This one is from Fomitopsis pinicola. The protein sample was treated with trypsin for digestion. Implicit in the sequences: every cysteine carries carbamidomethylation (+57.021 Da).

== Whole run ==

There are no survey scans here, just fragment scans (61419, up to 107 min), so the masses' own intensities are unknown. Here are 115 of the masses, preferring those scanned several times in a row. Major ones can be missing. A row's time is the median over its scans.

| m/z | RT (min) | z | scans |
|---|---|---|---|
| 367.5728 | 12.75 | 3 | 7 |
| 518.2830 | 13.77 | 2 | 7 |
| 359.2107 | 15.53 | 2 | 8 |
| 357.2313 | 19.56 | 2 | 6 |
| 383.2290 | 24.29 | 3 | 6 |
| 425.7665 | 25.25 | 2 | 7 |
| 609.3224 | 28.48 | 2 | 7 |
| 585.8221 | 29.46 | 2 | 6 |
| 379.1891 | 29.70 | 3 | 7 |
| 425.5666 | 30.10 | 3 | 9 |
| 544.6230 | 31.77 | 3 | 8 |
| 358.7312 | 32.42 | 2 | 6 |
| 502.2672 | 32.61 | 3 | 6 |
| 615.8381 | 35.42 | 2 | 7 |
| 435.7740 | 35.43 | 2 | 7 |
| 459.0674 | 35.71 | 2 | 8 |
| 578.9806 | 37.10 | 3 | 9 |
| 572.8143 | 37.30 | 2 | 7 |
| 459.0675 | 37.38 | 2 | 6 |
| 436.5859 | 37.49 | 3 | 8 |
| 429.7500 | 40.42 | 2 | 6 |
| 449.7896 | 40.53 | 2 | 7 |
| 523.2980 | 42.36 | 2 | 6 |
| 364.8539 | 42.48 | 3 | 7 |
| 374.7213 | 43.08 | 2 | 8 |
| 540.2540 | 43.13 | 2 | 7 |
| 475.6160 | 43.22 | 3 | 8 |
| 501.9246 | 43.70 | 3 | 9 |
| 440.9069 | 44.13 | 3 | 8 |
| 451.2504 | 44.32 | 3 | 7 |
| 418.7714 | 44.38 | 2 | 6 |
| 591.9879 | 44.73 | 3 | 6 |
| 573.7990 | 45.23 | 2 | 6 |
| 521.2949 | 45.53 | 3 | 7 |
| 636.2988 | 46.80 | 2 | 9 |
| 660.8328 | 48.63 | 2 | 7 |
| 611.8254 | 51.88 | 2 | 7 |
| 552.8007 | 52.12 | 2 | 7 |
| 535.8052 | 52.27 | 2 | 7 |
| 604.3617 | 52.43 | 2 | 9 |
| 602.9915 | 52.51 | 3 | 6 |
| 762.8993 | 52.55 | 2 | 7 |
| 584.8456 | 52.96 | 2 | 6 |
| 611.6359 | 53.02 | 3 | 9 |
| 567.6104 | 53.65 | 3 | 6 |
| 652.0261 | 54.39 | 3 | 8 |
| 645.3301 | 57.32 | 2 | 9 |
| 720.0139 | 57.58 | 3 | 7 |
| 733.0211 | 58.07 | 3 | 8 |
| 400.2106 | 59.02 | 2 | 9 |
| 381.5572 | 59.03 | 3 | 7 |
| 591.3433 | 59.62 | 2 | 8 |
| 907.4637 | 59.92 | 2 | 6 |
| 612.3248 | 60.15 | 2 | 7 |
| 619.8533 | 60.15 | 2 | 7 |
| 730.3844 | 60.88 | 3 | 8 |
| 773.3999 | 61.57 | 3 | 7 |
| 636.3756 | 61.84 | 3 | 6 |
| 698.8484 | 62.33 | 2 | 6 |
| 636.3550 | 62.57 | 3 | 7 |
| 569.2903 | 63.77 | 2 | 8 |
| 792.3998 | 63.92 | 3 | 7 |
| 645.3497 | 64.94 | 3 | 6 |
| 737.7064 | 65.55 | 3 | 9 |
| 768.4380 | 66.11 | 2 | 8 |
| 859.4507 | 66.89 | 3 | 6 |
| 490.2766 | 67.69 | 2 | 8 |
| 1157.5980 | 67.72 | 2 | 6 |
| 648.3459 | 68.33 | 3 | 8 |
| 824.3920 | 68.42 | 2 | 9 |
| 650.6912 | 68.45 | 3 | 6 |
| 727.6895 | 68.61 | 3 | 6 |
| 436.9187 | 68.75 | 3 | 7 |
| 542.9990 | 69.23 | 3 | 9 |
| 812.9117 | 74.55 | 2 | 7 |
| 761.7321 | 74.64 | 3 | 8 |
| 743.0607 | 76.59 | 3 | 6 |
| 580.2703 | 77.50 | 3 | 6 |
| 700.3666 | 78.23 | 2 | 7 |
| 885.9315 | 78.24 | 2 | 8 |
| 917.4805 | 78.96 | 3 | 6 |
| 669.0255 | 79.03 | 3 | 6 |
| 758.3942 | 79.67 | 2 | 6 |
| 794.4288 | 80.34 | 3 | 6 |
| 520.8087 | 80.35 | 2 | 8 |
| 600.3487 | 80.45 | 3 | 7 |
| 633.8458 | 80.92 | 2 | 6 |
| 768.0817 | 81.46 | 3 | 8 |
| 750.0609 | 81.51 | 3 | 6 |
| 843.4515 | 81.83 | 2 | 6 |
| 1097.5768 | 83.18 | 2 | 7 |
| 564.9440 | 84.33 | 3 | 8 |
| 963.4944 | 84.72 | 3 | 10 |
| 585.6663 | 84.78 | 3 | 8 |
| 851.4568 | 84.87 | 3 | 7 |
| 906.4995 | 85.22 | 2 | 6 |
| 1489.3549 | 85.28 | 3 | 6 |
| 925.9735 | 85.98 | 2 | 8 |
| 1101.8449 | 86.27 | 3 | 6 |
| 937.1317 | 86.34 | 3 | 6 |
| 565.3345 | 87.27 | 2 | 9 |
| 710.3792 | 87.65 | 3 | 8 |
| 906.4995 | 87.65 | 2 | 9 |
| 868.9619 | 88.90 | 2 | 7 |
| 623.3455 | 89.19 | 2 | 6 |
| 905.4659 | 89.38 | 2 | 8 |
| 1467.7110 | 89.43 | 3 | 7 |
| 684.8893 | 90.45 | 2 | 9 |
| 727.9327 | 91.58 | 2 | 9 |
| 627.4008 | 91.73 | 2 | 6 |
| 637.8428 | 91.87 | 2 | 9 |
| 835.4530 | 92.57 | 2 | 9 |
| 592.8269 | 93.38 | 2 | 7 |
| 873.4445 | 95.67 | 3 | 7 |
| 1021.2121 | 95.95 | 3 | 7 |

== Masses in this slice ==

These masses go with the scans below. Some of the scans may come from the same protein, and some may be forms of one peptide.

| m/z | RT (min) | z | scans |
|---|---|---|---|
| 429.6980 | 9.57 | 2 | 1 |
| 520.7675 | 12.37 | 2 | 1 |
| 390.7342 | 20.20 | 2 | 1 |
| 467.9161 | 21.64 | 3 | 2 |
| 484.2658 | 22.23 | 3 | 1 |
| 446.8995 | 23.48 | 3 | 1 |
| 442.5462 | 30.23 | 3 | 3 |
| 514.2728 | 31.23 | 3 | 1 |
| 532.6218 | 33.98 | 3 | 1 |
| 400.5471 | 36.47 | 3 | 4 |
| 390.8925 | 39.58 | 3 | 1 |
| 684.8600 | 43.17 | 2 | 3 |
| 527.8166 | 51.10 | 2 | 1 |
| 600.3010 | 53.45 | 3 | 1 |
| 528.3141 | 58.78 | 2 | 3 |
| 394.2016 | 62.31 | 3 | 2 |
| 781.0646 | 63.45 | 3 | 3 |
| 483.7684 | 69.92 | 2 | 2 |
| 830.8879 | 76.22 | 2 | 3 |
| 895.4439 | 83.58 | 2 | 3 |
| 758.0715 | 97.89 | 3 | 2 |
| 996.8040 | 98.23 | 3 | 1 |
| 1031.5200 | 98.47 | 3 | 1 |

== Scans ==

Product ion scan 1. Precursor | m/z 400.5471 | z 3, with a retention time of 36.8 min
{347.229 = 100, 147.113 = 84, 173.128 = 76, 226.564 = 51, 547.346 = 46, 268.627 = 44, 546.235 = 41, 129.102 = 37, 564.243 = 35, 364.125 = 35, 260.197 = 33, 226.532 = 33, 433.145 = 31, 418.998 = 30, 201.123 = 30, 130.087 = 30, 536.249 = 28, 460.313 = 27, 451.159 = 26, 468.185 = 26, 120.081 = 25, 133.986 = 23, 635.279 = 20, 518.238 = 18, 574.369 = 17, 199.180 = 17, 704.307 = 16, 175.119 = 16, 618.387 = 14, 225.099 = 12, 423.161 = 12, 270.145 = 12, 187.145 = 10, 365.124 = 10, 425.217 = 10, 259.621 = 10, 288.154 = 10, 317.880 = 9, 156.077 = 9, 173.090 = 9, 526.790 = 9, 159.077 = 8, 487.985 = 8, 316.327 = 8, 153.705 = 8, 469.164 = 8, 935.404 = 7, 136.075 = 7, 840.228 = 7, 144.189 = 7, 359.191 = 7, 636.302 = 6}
Top candidate: EDHSIASISLK (firm, 99%)
Protein: Beta-mannosidase B (FOMPIDRAFT_49536, S8EJV5, Fomitopsis schrenkii)
Fragment ions:
y1-H2O	129.10
y1-NH3	130.09
y1	147.11
y2	260.20
int(SIS-H2O)	270.15
int(SIS)	288.15
y3	347.23
int(SIAS)	359.19
b3-H2O	364.13
b4-H2O	451.16
y4	460.31
b4	469.16
y10-H2O(2+)	526.79
y5	547.35
b5-H2O	564.24
y6	618.39
b6-H2O	635.28

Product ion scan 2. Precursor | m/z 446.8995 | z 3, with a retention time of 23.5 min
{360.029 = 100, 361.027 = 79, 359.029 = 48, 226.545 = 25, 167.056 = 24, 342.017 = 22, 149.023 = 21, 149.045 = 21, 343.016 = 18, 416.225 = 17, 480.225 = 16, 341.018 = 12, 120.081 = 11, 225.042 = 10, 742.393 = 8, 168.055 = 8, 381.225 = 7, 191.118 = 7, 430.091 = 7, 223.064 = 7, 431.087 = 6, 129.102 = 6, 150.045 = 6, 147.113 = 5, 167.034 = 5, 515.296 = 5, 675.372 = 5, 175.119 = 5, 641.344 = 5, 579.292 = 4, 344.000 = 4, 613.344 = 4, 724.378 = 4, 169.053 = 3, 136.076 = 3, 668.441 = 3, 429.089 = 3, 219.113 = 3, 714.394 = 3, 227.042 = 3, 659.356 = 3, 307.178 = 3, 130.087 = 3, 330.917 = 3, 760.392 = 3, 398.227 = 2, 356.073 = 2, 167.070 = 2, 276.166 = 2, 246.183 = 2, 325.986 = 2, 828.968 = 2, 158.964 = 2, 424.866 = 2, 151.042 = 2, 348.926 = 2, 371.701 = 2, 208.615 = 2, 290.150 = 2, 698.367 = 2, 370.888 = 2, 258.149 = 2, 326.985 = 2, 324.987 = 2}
Top candidate: ELRPYTVGM[+15.9949]TR (good, 90%)
Protein: Beta-mannosidase B (FOMPIDRAFT_49536, S8EJV5, Fomitopsis schrenkii)
Fragment ions:
imm(Y)	136.08
y1	175.12
b3-H2O(2+)	191.12
y5-CH4SO(2+)	258.15
y2	276.17
y5(2+)	290.15
b6-H2O(2+)	371.70
b3-H2O	381.23
y4-CH4SO	416.23
y4	480.23
y5-CH4SO	515.30
y5	579.29
b5-H2O	641.34
b5	659.36
b6-H2O	742.39
b6	760.39

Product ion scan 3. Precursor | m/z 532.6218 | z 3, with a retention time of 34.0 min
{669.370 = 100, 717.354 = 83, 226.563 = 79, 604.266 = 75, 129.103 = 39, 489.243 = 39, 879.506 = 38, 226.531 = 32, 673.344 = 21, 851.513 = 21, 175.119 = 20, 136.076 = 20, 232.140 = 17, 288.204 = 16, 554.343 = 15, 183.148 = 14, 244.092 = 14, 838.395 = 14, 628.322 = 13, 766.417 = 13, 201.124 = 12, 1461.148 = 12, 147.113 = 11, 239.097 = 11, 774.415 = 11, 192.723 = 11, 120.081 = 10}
Top candidate: ARVVQDPLIDQEGR (firm, 99%)
Protein: Beta-mannosidase B (FOMPIDRAFT_49536, S8EJV5, Fomitopsis schrenkii)
Fragment ions:
y1	175.12
y2	232.14
int(QD)	244.09
y4	489.24
b5	554.34
y5	604.27
b6	669.37
y6	717.35
b7	766.42
a8	851.51
b8	879.51

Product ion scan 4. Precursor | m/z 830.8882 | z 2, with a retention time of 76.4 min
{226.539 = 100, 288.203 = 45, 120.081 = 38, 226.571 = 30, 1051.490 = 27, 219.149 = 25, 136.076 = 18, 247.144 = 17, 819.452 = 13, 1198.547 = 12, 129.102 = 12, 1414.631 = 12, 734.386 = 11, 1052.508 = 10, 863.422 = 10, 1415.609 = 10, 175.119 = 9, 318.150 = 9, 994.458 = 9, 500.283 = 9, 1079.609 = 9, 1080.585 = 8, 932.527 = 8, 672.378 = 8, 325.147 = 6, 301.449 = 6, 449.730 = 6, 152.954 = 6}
Top candidate: FVSEFGMEAYPDIR (firm, 99%)
Protein: Beta-mannosidase B (FOMPIDRAFT_49536, S8EJV5, Fomitopsis schrenkii)
Fragment ions:
imm(F)	120.08
imm(Y)	136.08
y1	175.12
a2	219.15
b2	247.14
y2	288.20
y4	500.28
y6	734.39
y7	863.42
y8	994.46
y9	1051.49
y10	1198.55
y12	1414.63

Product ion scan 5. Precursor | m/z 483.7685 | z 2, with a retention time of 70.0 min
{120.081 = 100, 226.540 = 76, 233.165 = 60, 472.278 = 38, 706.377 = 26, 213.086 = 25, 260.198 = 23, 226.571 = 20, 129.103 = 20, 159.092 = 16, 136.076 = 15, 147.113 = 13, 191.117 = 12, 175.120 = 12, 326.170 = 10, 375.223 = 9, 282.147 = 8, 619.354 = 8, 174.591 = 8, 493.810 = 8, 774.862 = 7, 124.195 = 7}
Top candidate: FISFPDIK (firm, 99%)
Protein: Beta-mannosidase B (FOMPIDRAFT_49536, S8EJV5, Fomitopsis schrenkii)
Fragment ions:
imm(F)	120.08
y1-H2O	129.10
y1	147.11
int(PD)	213.09
a2	233.17
y2	260.20
int(PDI)	326.17
y3	375.22
y4	472.28
y5	619.35
y6	706.38

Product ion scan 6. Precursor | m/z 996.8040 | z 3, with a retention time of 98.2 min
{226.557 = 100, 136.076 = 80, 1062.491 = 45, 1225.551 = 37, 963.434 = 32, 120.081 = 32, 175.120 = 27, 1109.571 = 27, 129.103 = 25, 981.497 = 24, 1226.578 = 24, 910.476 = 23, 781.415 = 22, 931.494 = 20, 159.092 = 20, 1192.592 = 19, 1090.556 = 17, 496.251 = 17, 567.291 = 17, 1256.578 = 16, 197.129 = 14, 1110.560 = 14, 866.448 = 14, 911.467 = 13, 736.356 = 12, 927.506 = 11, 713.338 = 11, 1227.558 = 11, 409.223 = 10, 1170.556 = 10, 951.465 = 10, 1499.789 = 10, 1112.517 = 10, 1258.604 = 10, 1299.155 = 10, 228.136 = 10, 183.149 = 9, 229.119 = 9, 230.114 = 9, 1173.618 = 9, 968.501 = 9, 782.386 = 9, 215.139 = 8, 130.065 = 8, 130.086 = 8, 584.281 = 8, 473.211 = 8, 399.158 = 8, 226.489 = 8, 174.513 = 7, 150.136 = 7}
Top candidate: HAFDIESYVYYTQIM[+15.9949]QAETLASAYR picked at isotope +2 (firm, 99%)
Protein: Beta-mannosidase B (FOMPIDRAFT_49536, S8EJV5, Fomitopsis schrenkii)
Fragment ions:
imm(F)	120.08
imm(Y)	136.08
y1	175.12
int(TL-H2O)	197.13
int(TL)	215.14
int(DI)	229.12
int(TQ)	230.11
y3	409.22
b8-H2O(2+)	473.21
y4	496.25
y5	567.29
b5	584.28
b6	713.34
y7	781.42
y8	910.48
b8	963.43
y9	981.50
b9	1062.49
y10	1109.57
y11-CH4SO	1192.59
b10	1225.55
y11	1256.58
y21(2+)	1258.60

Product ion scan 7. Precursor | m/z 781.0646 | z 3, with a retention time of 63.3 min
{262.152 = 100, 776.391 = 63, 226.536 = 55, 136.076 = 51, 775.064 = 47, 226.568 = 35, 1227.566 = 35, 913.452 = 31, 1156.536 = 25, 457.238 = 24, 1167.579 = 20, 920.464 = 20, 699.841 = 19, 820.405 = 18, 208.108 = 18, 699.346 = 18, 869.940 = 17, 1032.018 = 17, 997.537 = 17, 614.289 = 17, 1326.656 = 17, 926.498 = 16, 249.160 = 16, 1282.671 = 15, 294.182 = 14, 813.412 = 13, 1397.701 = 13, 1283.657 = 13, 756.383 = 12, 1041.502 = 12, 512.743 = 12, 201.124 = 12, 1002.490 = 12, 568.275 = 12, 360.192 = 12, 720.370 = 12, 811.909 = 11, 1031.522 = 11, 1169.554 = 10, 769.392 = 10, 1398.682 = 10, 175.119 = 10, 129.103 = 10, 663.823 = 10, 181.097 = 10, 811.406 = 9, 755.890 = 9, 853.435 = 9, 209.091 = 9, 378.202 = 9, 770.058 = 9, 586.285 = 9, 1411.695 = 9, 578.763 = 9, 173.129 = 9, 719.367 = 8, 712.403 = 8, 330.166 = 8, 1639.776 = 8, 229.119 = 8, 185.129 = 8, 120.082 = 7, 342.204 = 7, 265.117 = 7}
Top candidate: QPLYTVEIAVADQHGTQLDSR (firm, 99%)
Protein: Beta-mannosidase B (FOMPIDRAFT_49536, S8EJV5, Fomitopsis schrenkii)
Fragment ions:
imm(Y)	136.08
int(TV-CO)	173.13
y1	175.12
int(IA)	185.13
int(TV)	201.12
b2-H2O	208.11
b2-NH3	209.09
int(VE)	229.12
y2	262.15
int(YT)	265.12
int(TVE)	330.17
int(VEI)	342.20
y6(2+)	360.19
int(LYT)	378.20
y9-NH3(2+)	512.74
y10(2+)	578.76
b5-NH3	586.29
y11(2+)	614.29
y12(2+)	663.82
y13(2+)	699.35
y13(2+) M+1	699.84
y6	719.37
y14(2+)	755.89
p-H2O(3+)	775.06
y7	776.39
y15-H2O(2+)	811.41
b15(2+)	811.91
b7-H2O	813.41
y15(2+)	820.41
b16-H2O(2+)	853.44
y16(2+)	869.94
y8	913.45
y17(2+)	920.46
b8-H2O	926.50
b9-H2O	997.54
b19-H2O(2+)	1031.52
b19-NH3(2+)	1032.02
y9	1041.50
y10	1156.54
y11	1227.57
b12-H2O	1282.67
b12-NH3	1283.66
y12	1326.66
y13	1397.70
b13-NH3	1411.70
y15	1639.78

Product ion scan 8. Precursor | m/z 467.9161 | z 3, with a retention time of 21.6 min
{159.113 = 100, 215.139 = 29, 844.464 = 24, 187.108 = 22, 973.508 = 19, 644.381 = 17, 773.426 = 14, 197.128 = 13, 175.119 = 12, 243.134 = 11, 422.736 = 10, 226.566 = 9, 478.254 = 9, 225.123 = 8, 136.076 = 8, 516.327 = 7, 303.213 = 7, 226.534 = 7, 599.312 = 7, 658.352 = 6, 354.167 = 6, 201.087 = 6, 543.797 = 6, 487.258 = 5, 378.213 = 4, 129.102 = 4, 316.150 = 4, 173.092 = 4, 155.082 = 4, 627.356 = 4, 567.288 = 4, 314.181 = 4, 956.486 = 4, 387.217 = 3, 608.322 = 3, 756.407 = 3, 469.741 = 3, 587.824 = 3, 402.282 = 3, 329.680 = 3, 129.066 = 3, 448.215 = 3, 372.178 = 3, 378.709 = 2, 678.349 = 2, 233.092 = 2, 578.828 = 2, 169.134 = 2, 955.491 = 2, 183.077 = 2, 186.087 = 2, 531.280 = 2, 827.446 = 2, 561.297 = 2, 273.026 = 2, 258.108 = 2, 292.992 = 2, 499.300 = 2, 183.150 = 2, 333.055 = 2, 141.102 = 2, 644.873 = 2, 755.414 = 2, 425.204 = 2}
Top candidate: SVELEAEQNVKR (firm, 99%)
Protein: Beta-mannosidase B (FOMPIDRAFT_49536, S8EJV5, Fomitopsis schrenkii)
Fragment ions:
a2	159.11
int(EA-CO)	173.09
y1	175.12
int(EA-H2O)	183.08
b2	187.11
int(EA)	201.09
int(EL-CO)	215.14
int(EL-H2O)	225.12
int(EL)	243.13
int(EQ)	258.11
y2	303.21
y5-NH3(2+)	314.18
b3	316.15
int(ELE-H2O)	354.17
int(ELE)	372.18
y6-H2O(2+)	378.21
y6(2+)	387.22
y3	402.28
y7(2+)	422.74
y8-H2O(2+)	478.25
y8(2+)	487.26
y4-NH3	499.30
y4	516.33
y9(2+)	543.80
y10-H2O(2+)	599.31
y10(2+)	608.32
y5-NH3	627.36
y5	644.38
y6-H2O	755.41
y6-NH3	756.41
y6	773.43
y7	844.46
y8-H2O	955.49
y8-NH3	956.49
y8	973.51

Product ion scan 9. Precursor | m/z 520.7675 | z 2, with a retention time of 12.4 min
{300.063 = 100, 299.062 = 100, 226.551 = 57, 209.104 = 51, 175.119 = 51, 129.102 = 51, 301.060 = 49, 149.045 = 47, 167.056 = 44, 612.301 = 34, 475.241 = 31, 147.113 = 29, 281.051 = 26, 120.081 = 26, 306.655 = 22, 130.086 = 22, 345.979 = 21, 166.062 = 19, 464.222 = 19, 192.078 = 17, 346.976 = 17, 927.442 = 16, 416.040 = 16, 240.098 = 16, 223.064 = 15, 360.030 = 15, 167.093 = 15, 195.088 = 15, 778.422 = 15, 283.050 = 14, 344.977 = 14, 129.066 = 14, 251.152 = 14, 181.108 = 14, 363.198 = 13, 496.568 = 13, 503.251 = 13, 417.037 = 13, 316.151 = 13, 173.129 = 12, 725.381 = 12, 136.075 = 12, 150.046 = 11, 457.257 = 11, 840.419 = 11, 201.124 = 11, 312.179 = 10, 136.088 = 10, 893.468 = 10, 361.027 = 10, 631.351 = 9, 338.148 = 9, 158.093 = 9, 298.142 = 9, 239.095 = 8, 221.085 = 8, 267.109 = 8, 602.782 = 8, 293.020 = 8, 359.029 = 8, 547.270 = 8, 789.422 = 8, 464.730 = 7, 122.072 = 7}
Top candidate: LSDIHYHR (firm, 99%)
Protein: Beta-mannosidase B (FOMPIDRAFT_49536, S8EJV5, Fomitopsis schrenkii)
Fragment ions:
imm(Y)	136.08
y1-NH3	158.09
a2	173.13
y1	175.12
b2	201.12
b3-H2O	298.14
y4(2+)	306.66
y2	312.18
b3	316.15
y5(2+)	363.20
y7(2+)	464.22
y3	475.24
y4	612.30
y5	725.38
y6	840.42
y7	927.44

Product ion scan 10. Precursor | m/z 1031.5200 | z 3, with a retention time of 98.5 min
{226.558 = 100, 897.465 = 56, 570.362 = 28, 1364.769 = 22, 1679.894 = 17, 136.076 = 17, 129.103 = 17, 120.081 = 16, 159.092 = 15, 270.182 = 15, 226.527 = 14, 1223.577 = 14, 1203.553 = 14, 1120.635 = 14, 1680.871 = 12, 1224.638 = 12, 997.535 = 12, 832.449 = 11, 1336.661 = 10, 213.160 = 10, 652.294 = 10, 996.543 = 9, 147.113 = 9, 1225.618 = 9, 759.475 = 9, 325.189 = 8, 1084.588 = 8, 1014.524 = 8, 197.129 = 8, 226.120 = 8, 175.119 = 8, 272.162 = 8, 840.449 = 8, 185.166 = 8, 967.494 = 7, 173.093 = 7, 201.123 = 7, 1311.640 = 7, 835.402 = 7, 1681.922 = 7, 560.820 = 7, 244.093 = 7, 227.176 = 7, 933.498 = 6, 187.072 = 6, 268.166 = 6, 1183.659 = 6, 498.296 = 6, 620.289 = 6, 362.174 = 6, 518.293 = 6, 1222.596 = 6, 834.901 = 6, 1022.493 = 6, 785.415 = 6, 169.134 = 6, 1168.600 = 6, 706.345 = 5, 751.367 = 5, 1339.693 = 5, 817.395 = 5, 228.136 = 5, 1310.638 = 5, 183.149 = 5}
Top candidate: GLVLDVEGDAAQWSDQAIDLVPDDPQVVK (good, 90%)
Protein: Beta-mannosidase B (FOMPIDRAFT_49536, S8EJV5, Fomitopsis schrenkii)
Fragment ions:
y1-H2O	129.10
y1	147.11
imm(W)	159.09
int(GDA)	244.09
b3	270.18
int(PQV)	325.19
b5	498.30
y5	570.36
int(PDDPQV)	652.29
y8	897.47
y9	996.54
b12	1168.60
y11	1224.64
b13-H2O	1336.66

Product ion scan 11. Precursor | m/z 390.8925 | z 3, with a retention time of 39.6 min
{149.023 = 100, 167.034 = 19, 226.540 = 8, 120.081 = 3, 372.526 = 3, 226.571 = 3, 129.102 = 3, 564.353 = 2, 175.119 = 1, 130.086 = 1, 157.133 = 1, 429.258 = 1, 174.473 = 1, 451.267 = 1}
Top candidate: LAEVGHLYIR (good, 90%)
Protein: Uncharacterized protein (FOMPIDRAFT_1028525, S8EF70, Fomitopsis schrenkii)
Fragment ions:
a2	157.13
y1	175.12
y7(2+)	429.26
y3	451.27
y4	564.35

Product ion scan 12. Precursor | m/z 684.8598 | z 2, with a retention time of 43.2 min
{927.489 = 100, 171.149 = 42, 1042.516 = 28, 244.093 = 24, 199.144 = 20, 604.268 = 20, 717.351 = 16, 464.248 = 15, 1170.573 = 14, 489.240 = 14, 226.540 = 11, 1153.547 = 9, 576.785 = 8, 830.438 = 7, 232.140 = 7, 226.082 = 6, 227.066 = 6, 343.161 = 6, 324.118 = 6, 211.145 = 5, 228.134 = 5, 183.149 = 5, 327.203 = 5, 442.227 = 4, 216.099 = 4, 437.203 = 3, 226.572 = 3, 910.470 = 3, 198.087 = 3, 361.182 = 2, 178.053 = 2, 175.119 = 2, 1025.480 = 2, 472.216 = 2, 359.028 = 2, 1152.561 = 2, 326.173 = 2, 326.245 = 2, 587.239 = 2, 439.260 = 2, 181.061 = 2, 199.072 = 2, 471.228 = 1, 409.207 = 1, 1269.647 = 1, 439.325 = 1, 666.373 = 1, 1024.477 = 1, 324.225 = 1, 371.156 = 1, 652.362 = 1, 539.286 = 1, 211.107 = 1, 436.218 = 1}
Relative to scan 3, the neutral mass is about 227.14 Da lighter. Shared peaks include scan 3's y1, y2, y4, y5 and y6. Shifted by that mass: scan 3's b5 to 327.20 (b3 here), b6 to 442.23 (b4 here), b7 to 539.29 (b5 here), b8 to 652.36 (b6 here).
Top candidate: VVQDPLIDQEGR (firm, 99%)
Protein: Beta-mannosidase B (FOMPIDRAFT_49536, S8EJV5, Fomitopsis schrenkii)
Fragment ions:
a2	171.15
y1	175.12
int(PL-CO)	183.15
b2	199.14
int(PL)	211.15
int(QD-CO)	216.10
int(VQ)	228.13
y2	232.14
int(QD)	244.09
int(PLI)	324.23
int(DPL)	326.17
b3	327.20
int(VQD)	343.16
y3	361.18
b4	442.23
y8(2+)	464.25
y4-H2O	471.23
y4-NH3	472.22
y4	489.24
b5	539.29
y10-H2O(2+)	576.79
y5-NH3	587.24
y5	604.27
b6	652.36
y6	717.35
y7	830.44
y8-NH3	910.47
y8	927.49
y9-NH3	1025.48
y9	1042.52
y10-H2O	1152.56
y10-NH3	1153.55
y10	1170.57
y11	1269.65

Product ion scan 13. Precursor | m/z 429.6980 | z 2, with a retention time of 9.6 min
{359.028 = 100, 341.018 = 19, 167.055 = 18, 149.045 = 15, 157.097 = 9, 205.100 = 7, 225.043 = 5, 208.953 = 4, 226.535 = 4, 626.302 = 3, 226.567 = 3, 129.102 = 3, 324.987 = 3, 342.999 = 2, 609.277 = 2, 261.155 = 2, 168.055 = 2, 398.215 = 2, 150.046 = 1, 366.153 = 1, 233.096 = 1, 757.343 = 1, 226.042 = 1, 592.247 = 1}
Top candidate: TMNNHNK (good, 90%)
Protein: Beta-mannosidase B (FOMPIDRAFT_49536, S8EJV5, Fomitopsis schrenkii)
Fragment ions:
y1-H2O	129.10
a2	205.10
b2	233.10
y2	261.16
y3	398.22
y5-NH3	609.28
y5	626.30
y6	757.34

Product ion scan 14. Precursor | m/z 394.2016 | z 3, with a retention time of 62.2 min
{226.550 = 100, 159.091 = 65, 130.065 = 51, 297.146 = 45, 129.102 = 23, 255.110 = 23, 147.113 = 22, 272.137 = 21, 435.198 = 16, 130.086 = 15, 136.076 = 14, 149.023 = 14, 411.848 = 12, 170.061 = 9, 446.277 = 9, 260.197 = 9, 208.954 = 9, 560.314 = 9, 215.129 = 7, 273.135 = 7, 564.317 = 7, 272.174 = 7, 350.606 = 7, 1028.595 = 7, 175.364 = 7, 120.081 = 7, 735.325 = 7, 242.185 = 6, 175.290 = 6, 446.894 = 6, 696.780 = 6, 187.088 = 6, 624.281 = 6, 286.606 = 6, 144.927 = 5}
Top candidate: DRYWNWLK (firm, 99%)
Protein: Beta-mannosidase B (FOMPIDRAFT_49536, S8EJV5, Fomitopsis schrenkii)
Fragment ions:
y1-H2O	129.10
y1-NH3	130.09
imm(Y)	136.08
y1	147.11
imm(W)	159.09
y3-NH3(2+)	215.13
y2-H2O	242.19
b2-NH3	255.11
y2	260.20
b2	272.14
b3	435.20
y3	446.28
y4	560.31
b5	735.33

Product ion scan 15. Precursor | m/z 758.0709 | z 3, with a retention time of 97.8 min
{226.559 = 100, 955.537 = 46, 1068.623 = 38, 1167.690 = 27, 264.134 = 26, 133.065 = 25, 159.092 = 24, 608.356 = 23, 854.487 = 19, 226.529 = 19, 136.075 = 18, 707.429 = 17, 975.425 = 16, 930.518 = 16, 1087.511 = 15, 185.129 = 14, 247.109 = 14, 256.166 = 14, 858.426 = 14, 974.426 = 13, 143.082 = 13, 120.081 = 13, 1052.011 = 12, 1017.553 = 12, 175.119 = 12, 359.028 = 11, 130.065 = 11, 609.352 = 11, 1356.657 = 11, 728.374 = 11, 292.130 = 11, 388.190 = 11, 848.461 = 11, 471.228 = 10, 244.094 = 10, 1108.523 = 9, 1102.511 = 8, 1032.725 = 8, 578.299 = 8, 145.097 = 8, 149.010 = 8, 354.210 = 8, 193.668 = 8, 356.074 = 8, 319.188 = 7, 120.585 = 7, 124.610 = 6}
Top candidate: QYLTAGDNELVITFVSAFRK (good, 90%)
Protein: Beta-mannosidase B (FOMPIDRAFT_49536, S8EJV5, Fomitopsis schrenkii)
Fragment ions:
imm(F)	120.08
imm(Y)	136.08
int(NE)	244.09
a2	264.13
b2	292.13
y6(2+)	354.21
b3-NH3	388.19
y5	608.36
y6	707.43
y15(2+)	848.46
y7	854.49
y8	955.54
b9-H2O	974.43
b9-NH3	975.43
y9	1068.62
b10-H2O	1087.51
y10	1167.69

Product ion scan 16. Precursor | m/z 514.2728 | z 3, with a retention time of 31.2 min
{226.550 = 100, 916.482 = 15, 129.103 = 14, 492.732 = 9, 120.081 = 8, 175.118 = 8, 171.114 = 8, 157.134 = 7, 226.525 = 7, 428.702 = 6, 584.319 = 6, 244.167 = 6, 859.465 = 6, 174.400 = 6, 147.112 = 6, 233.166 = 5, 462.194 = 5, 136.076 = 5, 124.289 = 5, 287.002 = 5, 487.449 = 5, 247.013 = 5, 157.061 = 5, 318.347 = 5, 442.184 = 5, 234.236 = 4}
Top candidate: GLGLPEEPFPYPPK (tentative, 55%)
Protein: Asparaginase (FOMPIDRAFT_1160225, S8ECP6, Fomitopsis schrenkii), if the peptide is right
Fragment ions:
imm(F)	120.08
y1-H2O	129.10
imm(Y)	136.08
y1	147.11
b2	171.11
y2	244.17
y5-NH3	584.32

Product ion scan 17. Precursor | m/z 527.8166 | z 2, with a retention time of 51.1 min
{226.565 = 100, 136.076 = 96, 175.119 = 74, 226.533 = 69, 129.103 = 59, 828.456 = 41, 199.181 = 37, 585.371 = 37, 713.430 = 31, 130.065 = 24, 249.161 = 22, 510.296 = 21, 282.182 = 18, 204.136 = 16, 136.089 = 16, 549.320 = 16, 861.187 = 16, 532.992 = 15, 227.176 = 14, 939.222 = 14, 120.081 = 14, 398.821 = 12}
Top candidate: LLDQPILSR (good, 90%)
Protein: Uncharacterized protein (FOMPIDRAFT_1028525, S8EF70, Fomitopsis schrenkii)
Fragment ions:
y1	175.12
a2	199.18
b2	227.18
y5	585.37
y6	713.43
y7	828.46

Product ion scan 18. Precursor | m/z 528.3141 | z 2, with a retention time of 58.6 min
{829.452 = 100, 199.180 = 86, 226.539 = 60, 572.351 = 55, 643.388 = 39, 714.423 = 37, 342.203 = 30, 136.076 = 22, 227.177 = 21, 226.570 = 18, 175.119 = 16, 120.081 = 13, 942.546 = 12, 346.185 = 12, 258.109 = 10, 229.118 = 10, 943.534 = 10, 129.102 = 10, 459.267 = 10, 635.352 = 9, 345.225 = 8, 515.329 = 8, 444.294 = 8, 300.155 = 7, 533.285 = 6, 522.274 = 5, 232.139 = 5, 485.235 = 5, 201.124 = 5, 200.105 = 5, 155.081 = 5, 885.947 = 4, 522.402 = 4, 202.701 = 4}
Top candidate: LLDAAGAVLGR (firm, 99%)
Protein: Beta-mannosidase B (FOMPIDRAFT_49536, S8EJV5, Fomitopsis schrenkii)
Fragment ions:
y1	175.12
a2	199.18
int(AAG)	200.11
int(LD-CO)	201.12
b2	227.18
int(LD)	229.12
y2	232.14
int(DAA)	258.11
int(LDA)	300.16
b3	342.20
y3	345.23
y4	444.29
y5	515.33
y6	572.35
y7	643.39
y8	714.42
y9	829.45
y10	942.55

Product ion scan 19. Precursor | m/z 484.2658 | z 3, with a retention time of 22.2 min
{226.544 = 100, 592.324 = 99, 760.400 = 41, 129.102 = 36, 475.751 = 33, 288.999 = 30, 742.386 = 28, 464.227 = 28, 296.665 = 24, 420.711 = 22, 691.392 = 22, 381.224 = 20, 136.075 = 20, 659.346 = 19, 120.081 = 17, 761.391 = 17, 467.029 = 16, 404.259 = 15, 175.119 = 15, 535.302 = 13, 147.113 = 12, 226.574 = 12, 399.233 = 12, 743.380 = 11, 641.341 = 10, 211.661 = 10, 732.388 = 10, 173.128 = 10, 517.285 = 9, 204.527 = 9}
Relative to scan 2, this peptide measures about 112.10 Da heavier. The peaks in common include scan 2's b5 and b6. Shifted by that mass: that scan's y4 to 592.32 (y5 here), y5 to 691.39 (y6 here).
Top candidate: ELRPYTVGMTRK (firm, 99%)
Protein: Beta-mannosidase B (FOMPIDRAFT_49536, S8EJV5, Fomitopsis schrenkii)
Fragment ions:
y1-H2O	129.10
imm(Y)	136.08
y1	147.11
y5(2+)	296.67
b3-H2O	381.22
b3	399.23
y3	404.26
y4-H2O	517.29
y4	535.30
y5	592.32
b5-H2O	641.34
b5	659.35
y6	691.39
b6-H2O	742.39
b6-NH3	743.38
b6	760.40

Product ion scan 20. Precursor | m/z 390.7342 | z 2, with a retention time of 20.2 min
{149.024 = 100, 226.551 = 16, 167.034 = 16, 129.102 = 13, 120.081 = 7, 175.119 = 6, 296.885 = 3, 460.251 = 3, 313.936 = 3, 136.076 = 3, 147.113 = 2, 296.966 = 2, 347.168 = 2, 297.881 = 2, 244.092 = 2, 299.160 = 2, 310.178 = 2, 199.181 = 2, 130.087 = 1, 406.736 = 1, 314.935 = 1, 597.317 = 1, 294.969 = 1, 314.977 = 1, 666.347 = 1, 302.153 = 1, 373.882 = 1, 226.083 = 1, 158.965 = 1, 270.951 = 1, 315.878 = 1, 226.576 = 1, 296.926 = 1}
Top candidate: KIFSTGK (tentative, 60%)
Protein: Uncharacterized protein (FOMPIDRAFT_1028525, S8EF70, Fomitopsis schrenkii), if the peptide is right
Fragment ions:
imm(F)	120.08
y1-H2O	129.10
y1-NH3	130.09
y1	147.11

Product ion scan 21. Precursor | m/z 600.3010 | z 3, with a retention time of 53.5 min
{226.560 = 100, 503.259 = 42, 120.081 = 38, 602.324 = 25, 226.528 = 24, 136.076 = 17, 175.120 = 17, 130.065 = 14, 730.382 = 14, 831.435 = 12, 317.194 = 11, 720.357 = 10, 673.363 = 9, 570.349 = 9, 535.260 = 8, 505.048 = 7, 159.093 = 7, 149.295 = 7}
Top candidate: PLHEGWTFTQVGEAAR (good, 90%)
Protein: Beta-mannosidase B (FOMPIDRAFT_49536, S8EJV5, Fomitopsis schrenkii)
Fragment ions:
imm(F)	120.08
imm(W)	159.09
y1	175.12
y3	317.19
y5	503.26
b9(2+)	535.26
y6	602.32
y7	730.38
y8	831.44

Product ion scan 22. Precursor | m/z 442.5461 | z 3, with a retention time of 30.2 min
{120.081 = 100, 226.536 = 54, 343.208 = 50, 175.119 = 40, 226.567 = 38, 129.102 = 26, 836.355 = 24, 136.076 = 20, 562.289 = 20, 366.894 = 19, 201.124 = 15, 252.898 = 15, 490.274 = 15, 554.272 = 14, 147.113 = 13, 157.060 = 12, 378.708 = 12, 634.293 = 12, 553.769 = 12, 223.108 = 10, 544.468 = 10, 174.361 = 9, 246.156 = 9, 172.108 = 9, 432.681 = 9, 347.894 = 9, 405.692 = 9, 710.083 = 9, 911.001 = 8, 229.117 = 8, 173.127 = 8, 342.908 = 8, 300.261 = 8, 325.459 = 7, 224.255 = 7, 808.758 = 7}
Top candidate: SDFRDTNFPAR (firm, 99%)
Protein: Beta-mannosidase B (FOMPIDRAFT_49536, S8EJV5, Fomitopsis schrenkii)
Fragment ions:
imm(F)	120.08
y3(2+)	172.11
y1	175.12
y2	246.16
y3	343.21
y4	490.27
y9-NH3(2+)	553.77
y9-NH3(2+) M+1	554.27
y9(2+)	562.29
b7	836.36

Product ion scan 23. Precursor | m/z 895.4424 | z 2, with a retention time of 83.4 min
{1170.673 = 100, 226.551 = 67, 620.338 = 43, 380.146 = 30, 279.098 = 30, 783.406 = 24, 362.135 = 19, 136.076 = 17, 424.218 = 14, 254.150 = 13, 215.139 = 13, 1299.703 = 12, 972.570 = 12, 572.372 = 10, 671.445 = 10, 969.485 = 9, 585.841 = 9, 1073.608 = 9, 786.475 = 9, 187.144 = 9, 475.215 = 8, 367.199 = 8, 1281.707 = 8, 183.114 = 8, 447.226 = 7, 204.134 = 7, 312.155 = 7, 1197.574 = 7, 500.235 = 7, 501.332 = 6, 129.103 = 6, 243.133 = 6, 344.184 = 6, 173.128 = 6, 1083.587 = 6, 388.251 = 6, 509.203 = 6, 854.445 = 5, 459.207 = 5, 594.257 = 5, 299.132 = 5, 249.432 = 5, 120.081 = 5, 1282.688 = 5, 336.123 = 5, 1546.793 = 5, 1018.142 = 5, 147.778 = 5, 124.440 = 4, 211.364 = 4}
Top candidate: LSAGTYDLWYPVGYGK (good, 90%)
Protein: Beta-mannosidase B (FOMPIDRAFT_49536, S8EJV5, Fomitopsis schrenkii)
Fragment ions:
y1-H2O	129.10
imm(Y)	136.08
a2	173.13
b2-H2O	183.11
y2	204.13
b3-H2O	254.15
int(TYD-H2O)	362.14
y3	367.20
int(TYD)	380.15
y4	424.22
y6	620.34
y7	783.41
y8	969.49
y10	1197.57

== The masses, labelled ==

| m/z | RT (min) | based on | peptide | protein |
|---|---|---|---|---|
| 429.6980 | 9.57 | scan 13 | TMNNHNK | Beta-mannosidase B (S8EJV5) |
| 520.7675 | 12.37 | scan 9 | LSDIHYHR | Beta-mannosidase B (S8EJV5) |
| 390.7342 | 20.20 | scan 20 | KIFSTGK (uncertain) | Uncharacterized protein (S8EF70), if the peptide is right |
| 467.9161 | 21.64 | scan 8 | SVELEAEQNVKR | Beta-mannosidase B (S8EJV5) |
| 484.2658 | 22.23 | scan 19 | ELRPYTVGMTRK | Beta-mannosidase B (S8EJV5) |
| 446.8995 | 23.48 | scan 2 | ELRPYTVGM[+15.9949]TR | Beta-mannosidase B (S8EJV5) |
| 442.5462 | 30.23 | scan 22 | SDFRDTNFPAR | Beta-mannosidase B (S8EJV5) |
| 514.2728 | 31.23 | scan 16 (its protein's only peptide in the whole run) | GLGLPEEPFPYPPK (uncertain) | Asparaginase (S8ECP6), if the peptide is right (rests on one peptide) |
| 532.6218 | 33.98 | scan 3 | ARVVQDPLIDQEGR | Beta-mannosidase B (S8EJV5) |
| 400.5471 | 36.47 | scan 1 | EDHSIASISLK | Beta-mannosidase B (S8EJV5) |
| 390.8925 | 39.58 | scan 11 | LAEVGHLYIR | Uncharacterized protein (S8EF70) |
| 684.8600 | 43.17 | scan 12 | VVQDPLIDQEGR | Beta-mannosidase B (S8EJV5) |
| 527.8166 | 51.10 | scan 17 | LLDQPILSR | Uncharacterized protein (S8EF70) |
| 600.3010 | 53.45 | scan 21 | PLHEGWTFTQVGEAAR | Beta-mannosidase B (S8EJV5) |
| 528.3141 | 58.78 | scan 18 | LLDAAGAVLGR | Beta-mannosidase B (S8EJV5) |
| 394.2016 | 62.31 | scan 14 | DRYWNWLK | Beta-mannosidase B (S8EJV5) |
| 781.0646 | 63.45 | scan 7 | QPLYTVEIAVADQHGTQLDSR | Beta-mannosidase B (S8EJV5) |
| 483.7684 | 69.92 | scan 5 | FISFPDIK | Beta-mannosidase B (S8EJV5) |
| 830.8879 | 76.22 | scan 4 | FVSEFGMEAYPDIR | Beta-mannosidase B (S8EJV5) |
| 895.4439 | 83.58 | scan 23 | LSAGTYDLWYPVGYGK | Beta-mannosidase B (S8EJV5) |
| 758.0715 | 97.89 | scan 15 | QYLTAGDNELVITFVSAFRK | Beta-mannosidase B (S8EJV5) |
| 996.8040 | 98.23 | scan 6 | HAFDIESYVYYTQIM[+15.9949]QAETLASAYR picked at isotope +2 | Beta-mannosidase B (S8EJV5) |
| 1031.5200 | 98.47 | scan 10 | GLVLDVEGDAAQWSDQAIDLVPDDPQVVK | Beta-mannosidase B (S8EJV5) |

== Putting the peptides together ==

- Scans 1, 2, 3, 4, 5, 6, 7, 8, 9, 10, 12, 13, 14, 15, 18, 19, 21, 22 and 23: 19 peptides of Beta-mannosidase B (FOMPIDRAFT_49536, S8EJV5, Fomitopsis schrenkii). These scans cover residues 7-22, 124-143, 225-235, 261-297, 306-319, 350-357, 422-433, 467-477, 491-498, 540-553, 572-578, 596-620, 670-681, 773-783, 793-800 and 825-853 of its 872 residues.
- Scans 11 and 17: 2 peptides of Uncharacterized protein (FOMPIDRAFT_1028525, S8EF70, Fomitopsis schrenkii). These scans cover residues 77-85 and 216-225 of its 849 residues. Scan 20 may belong here too.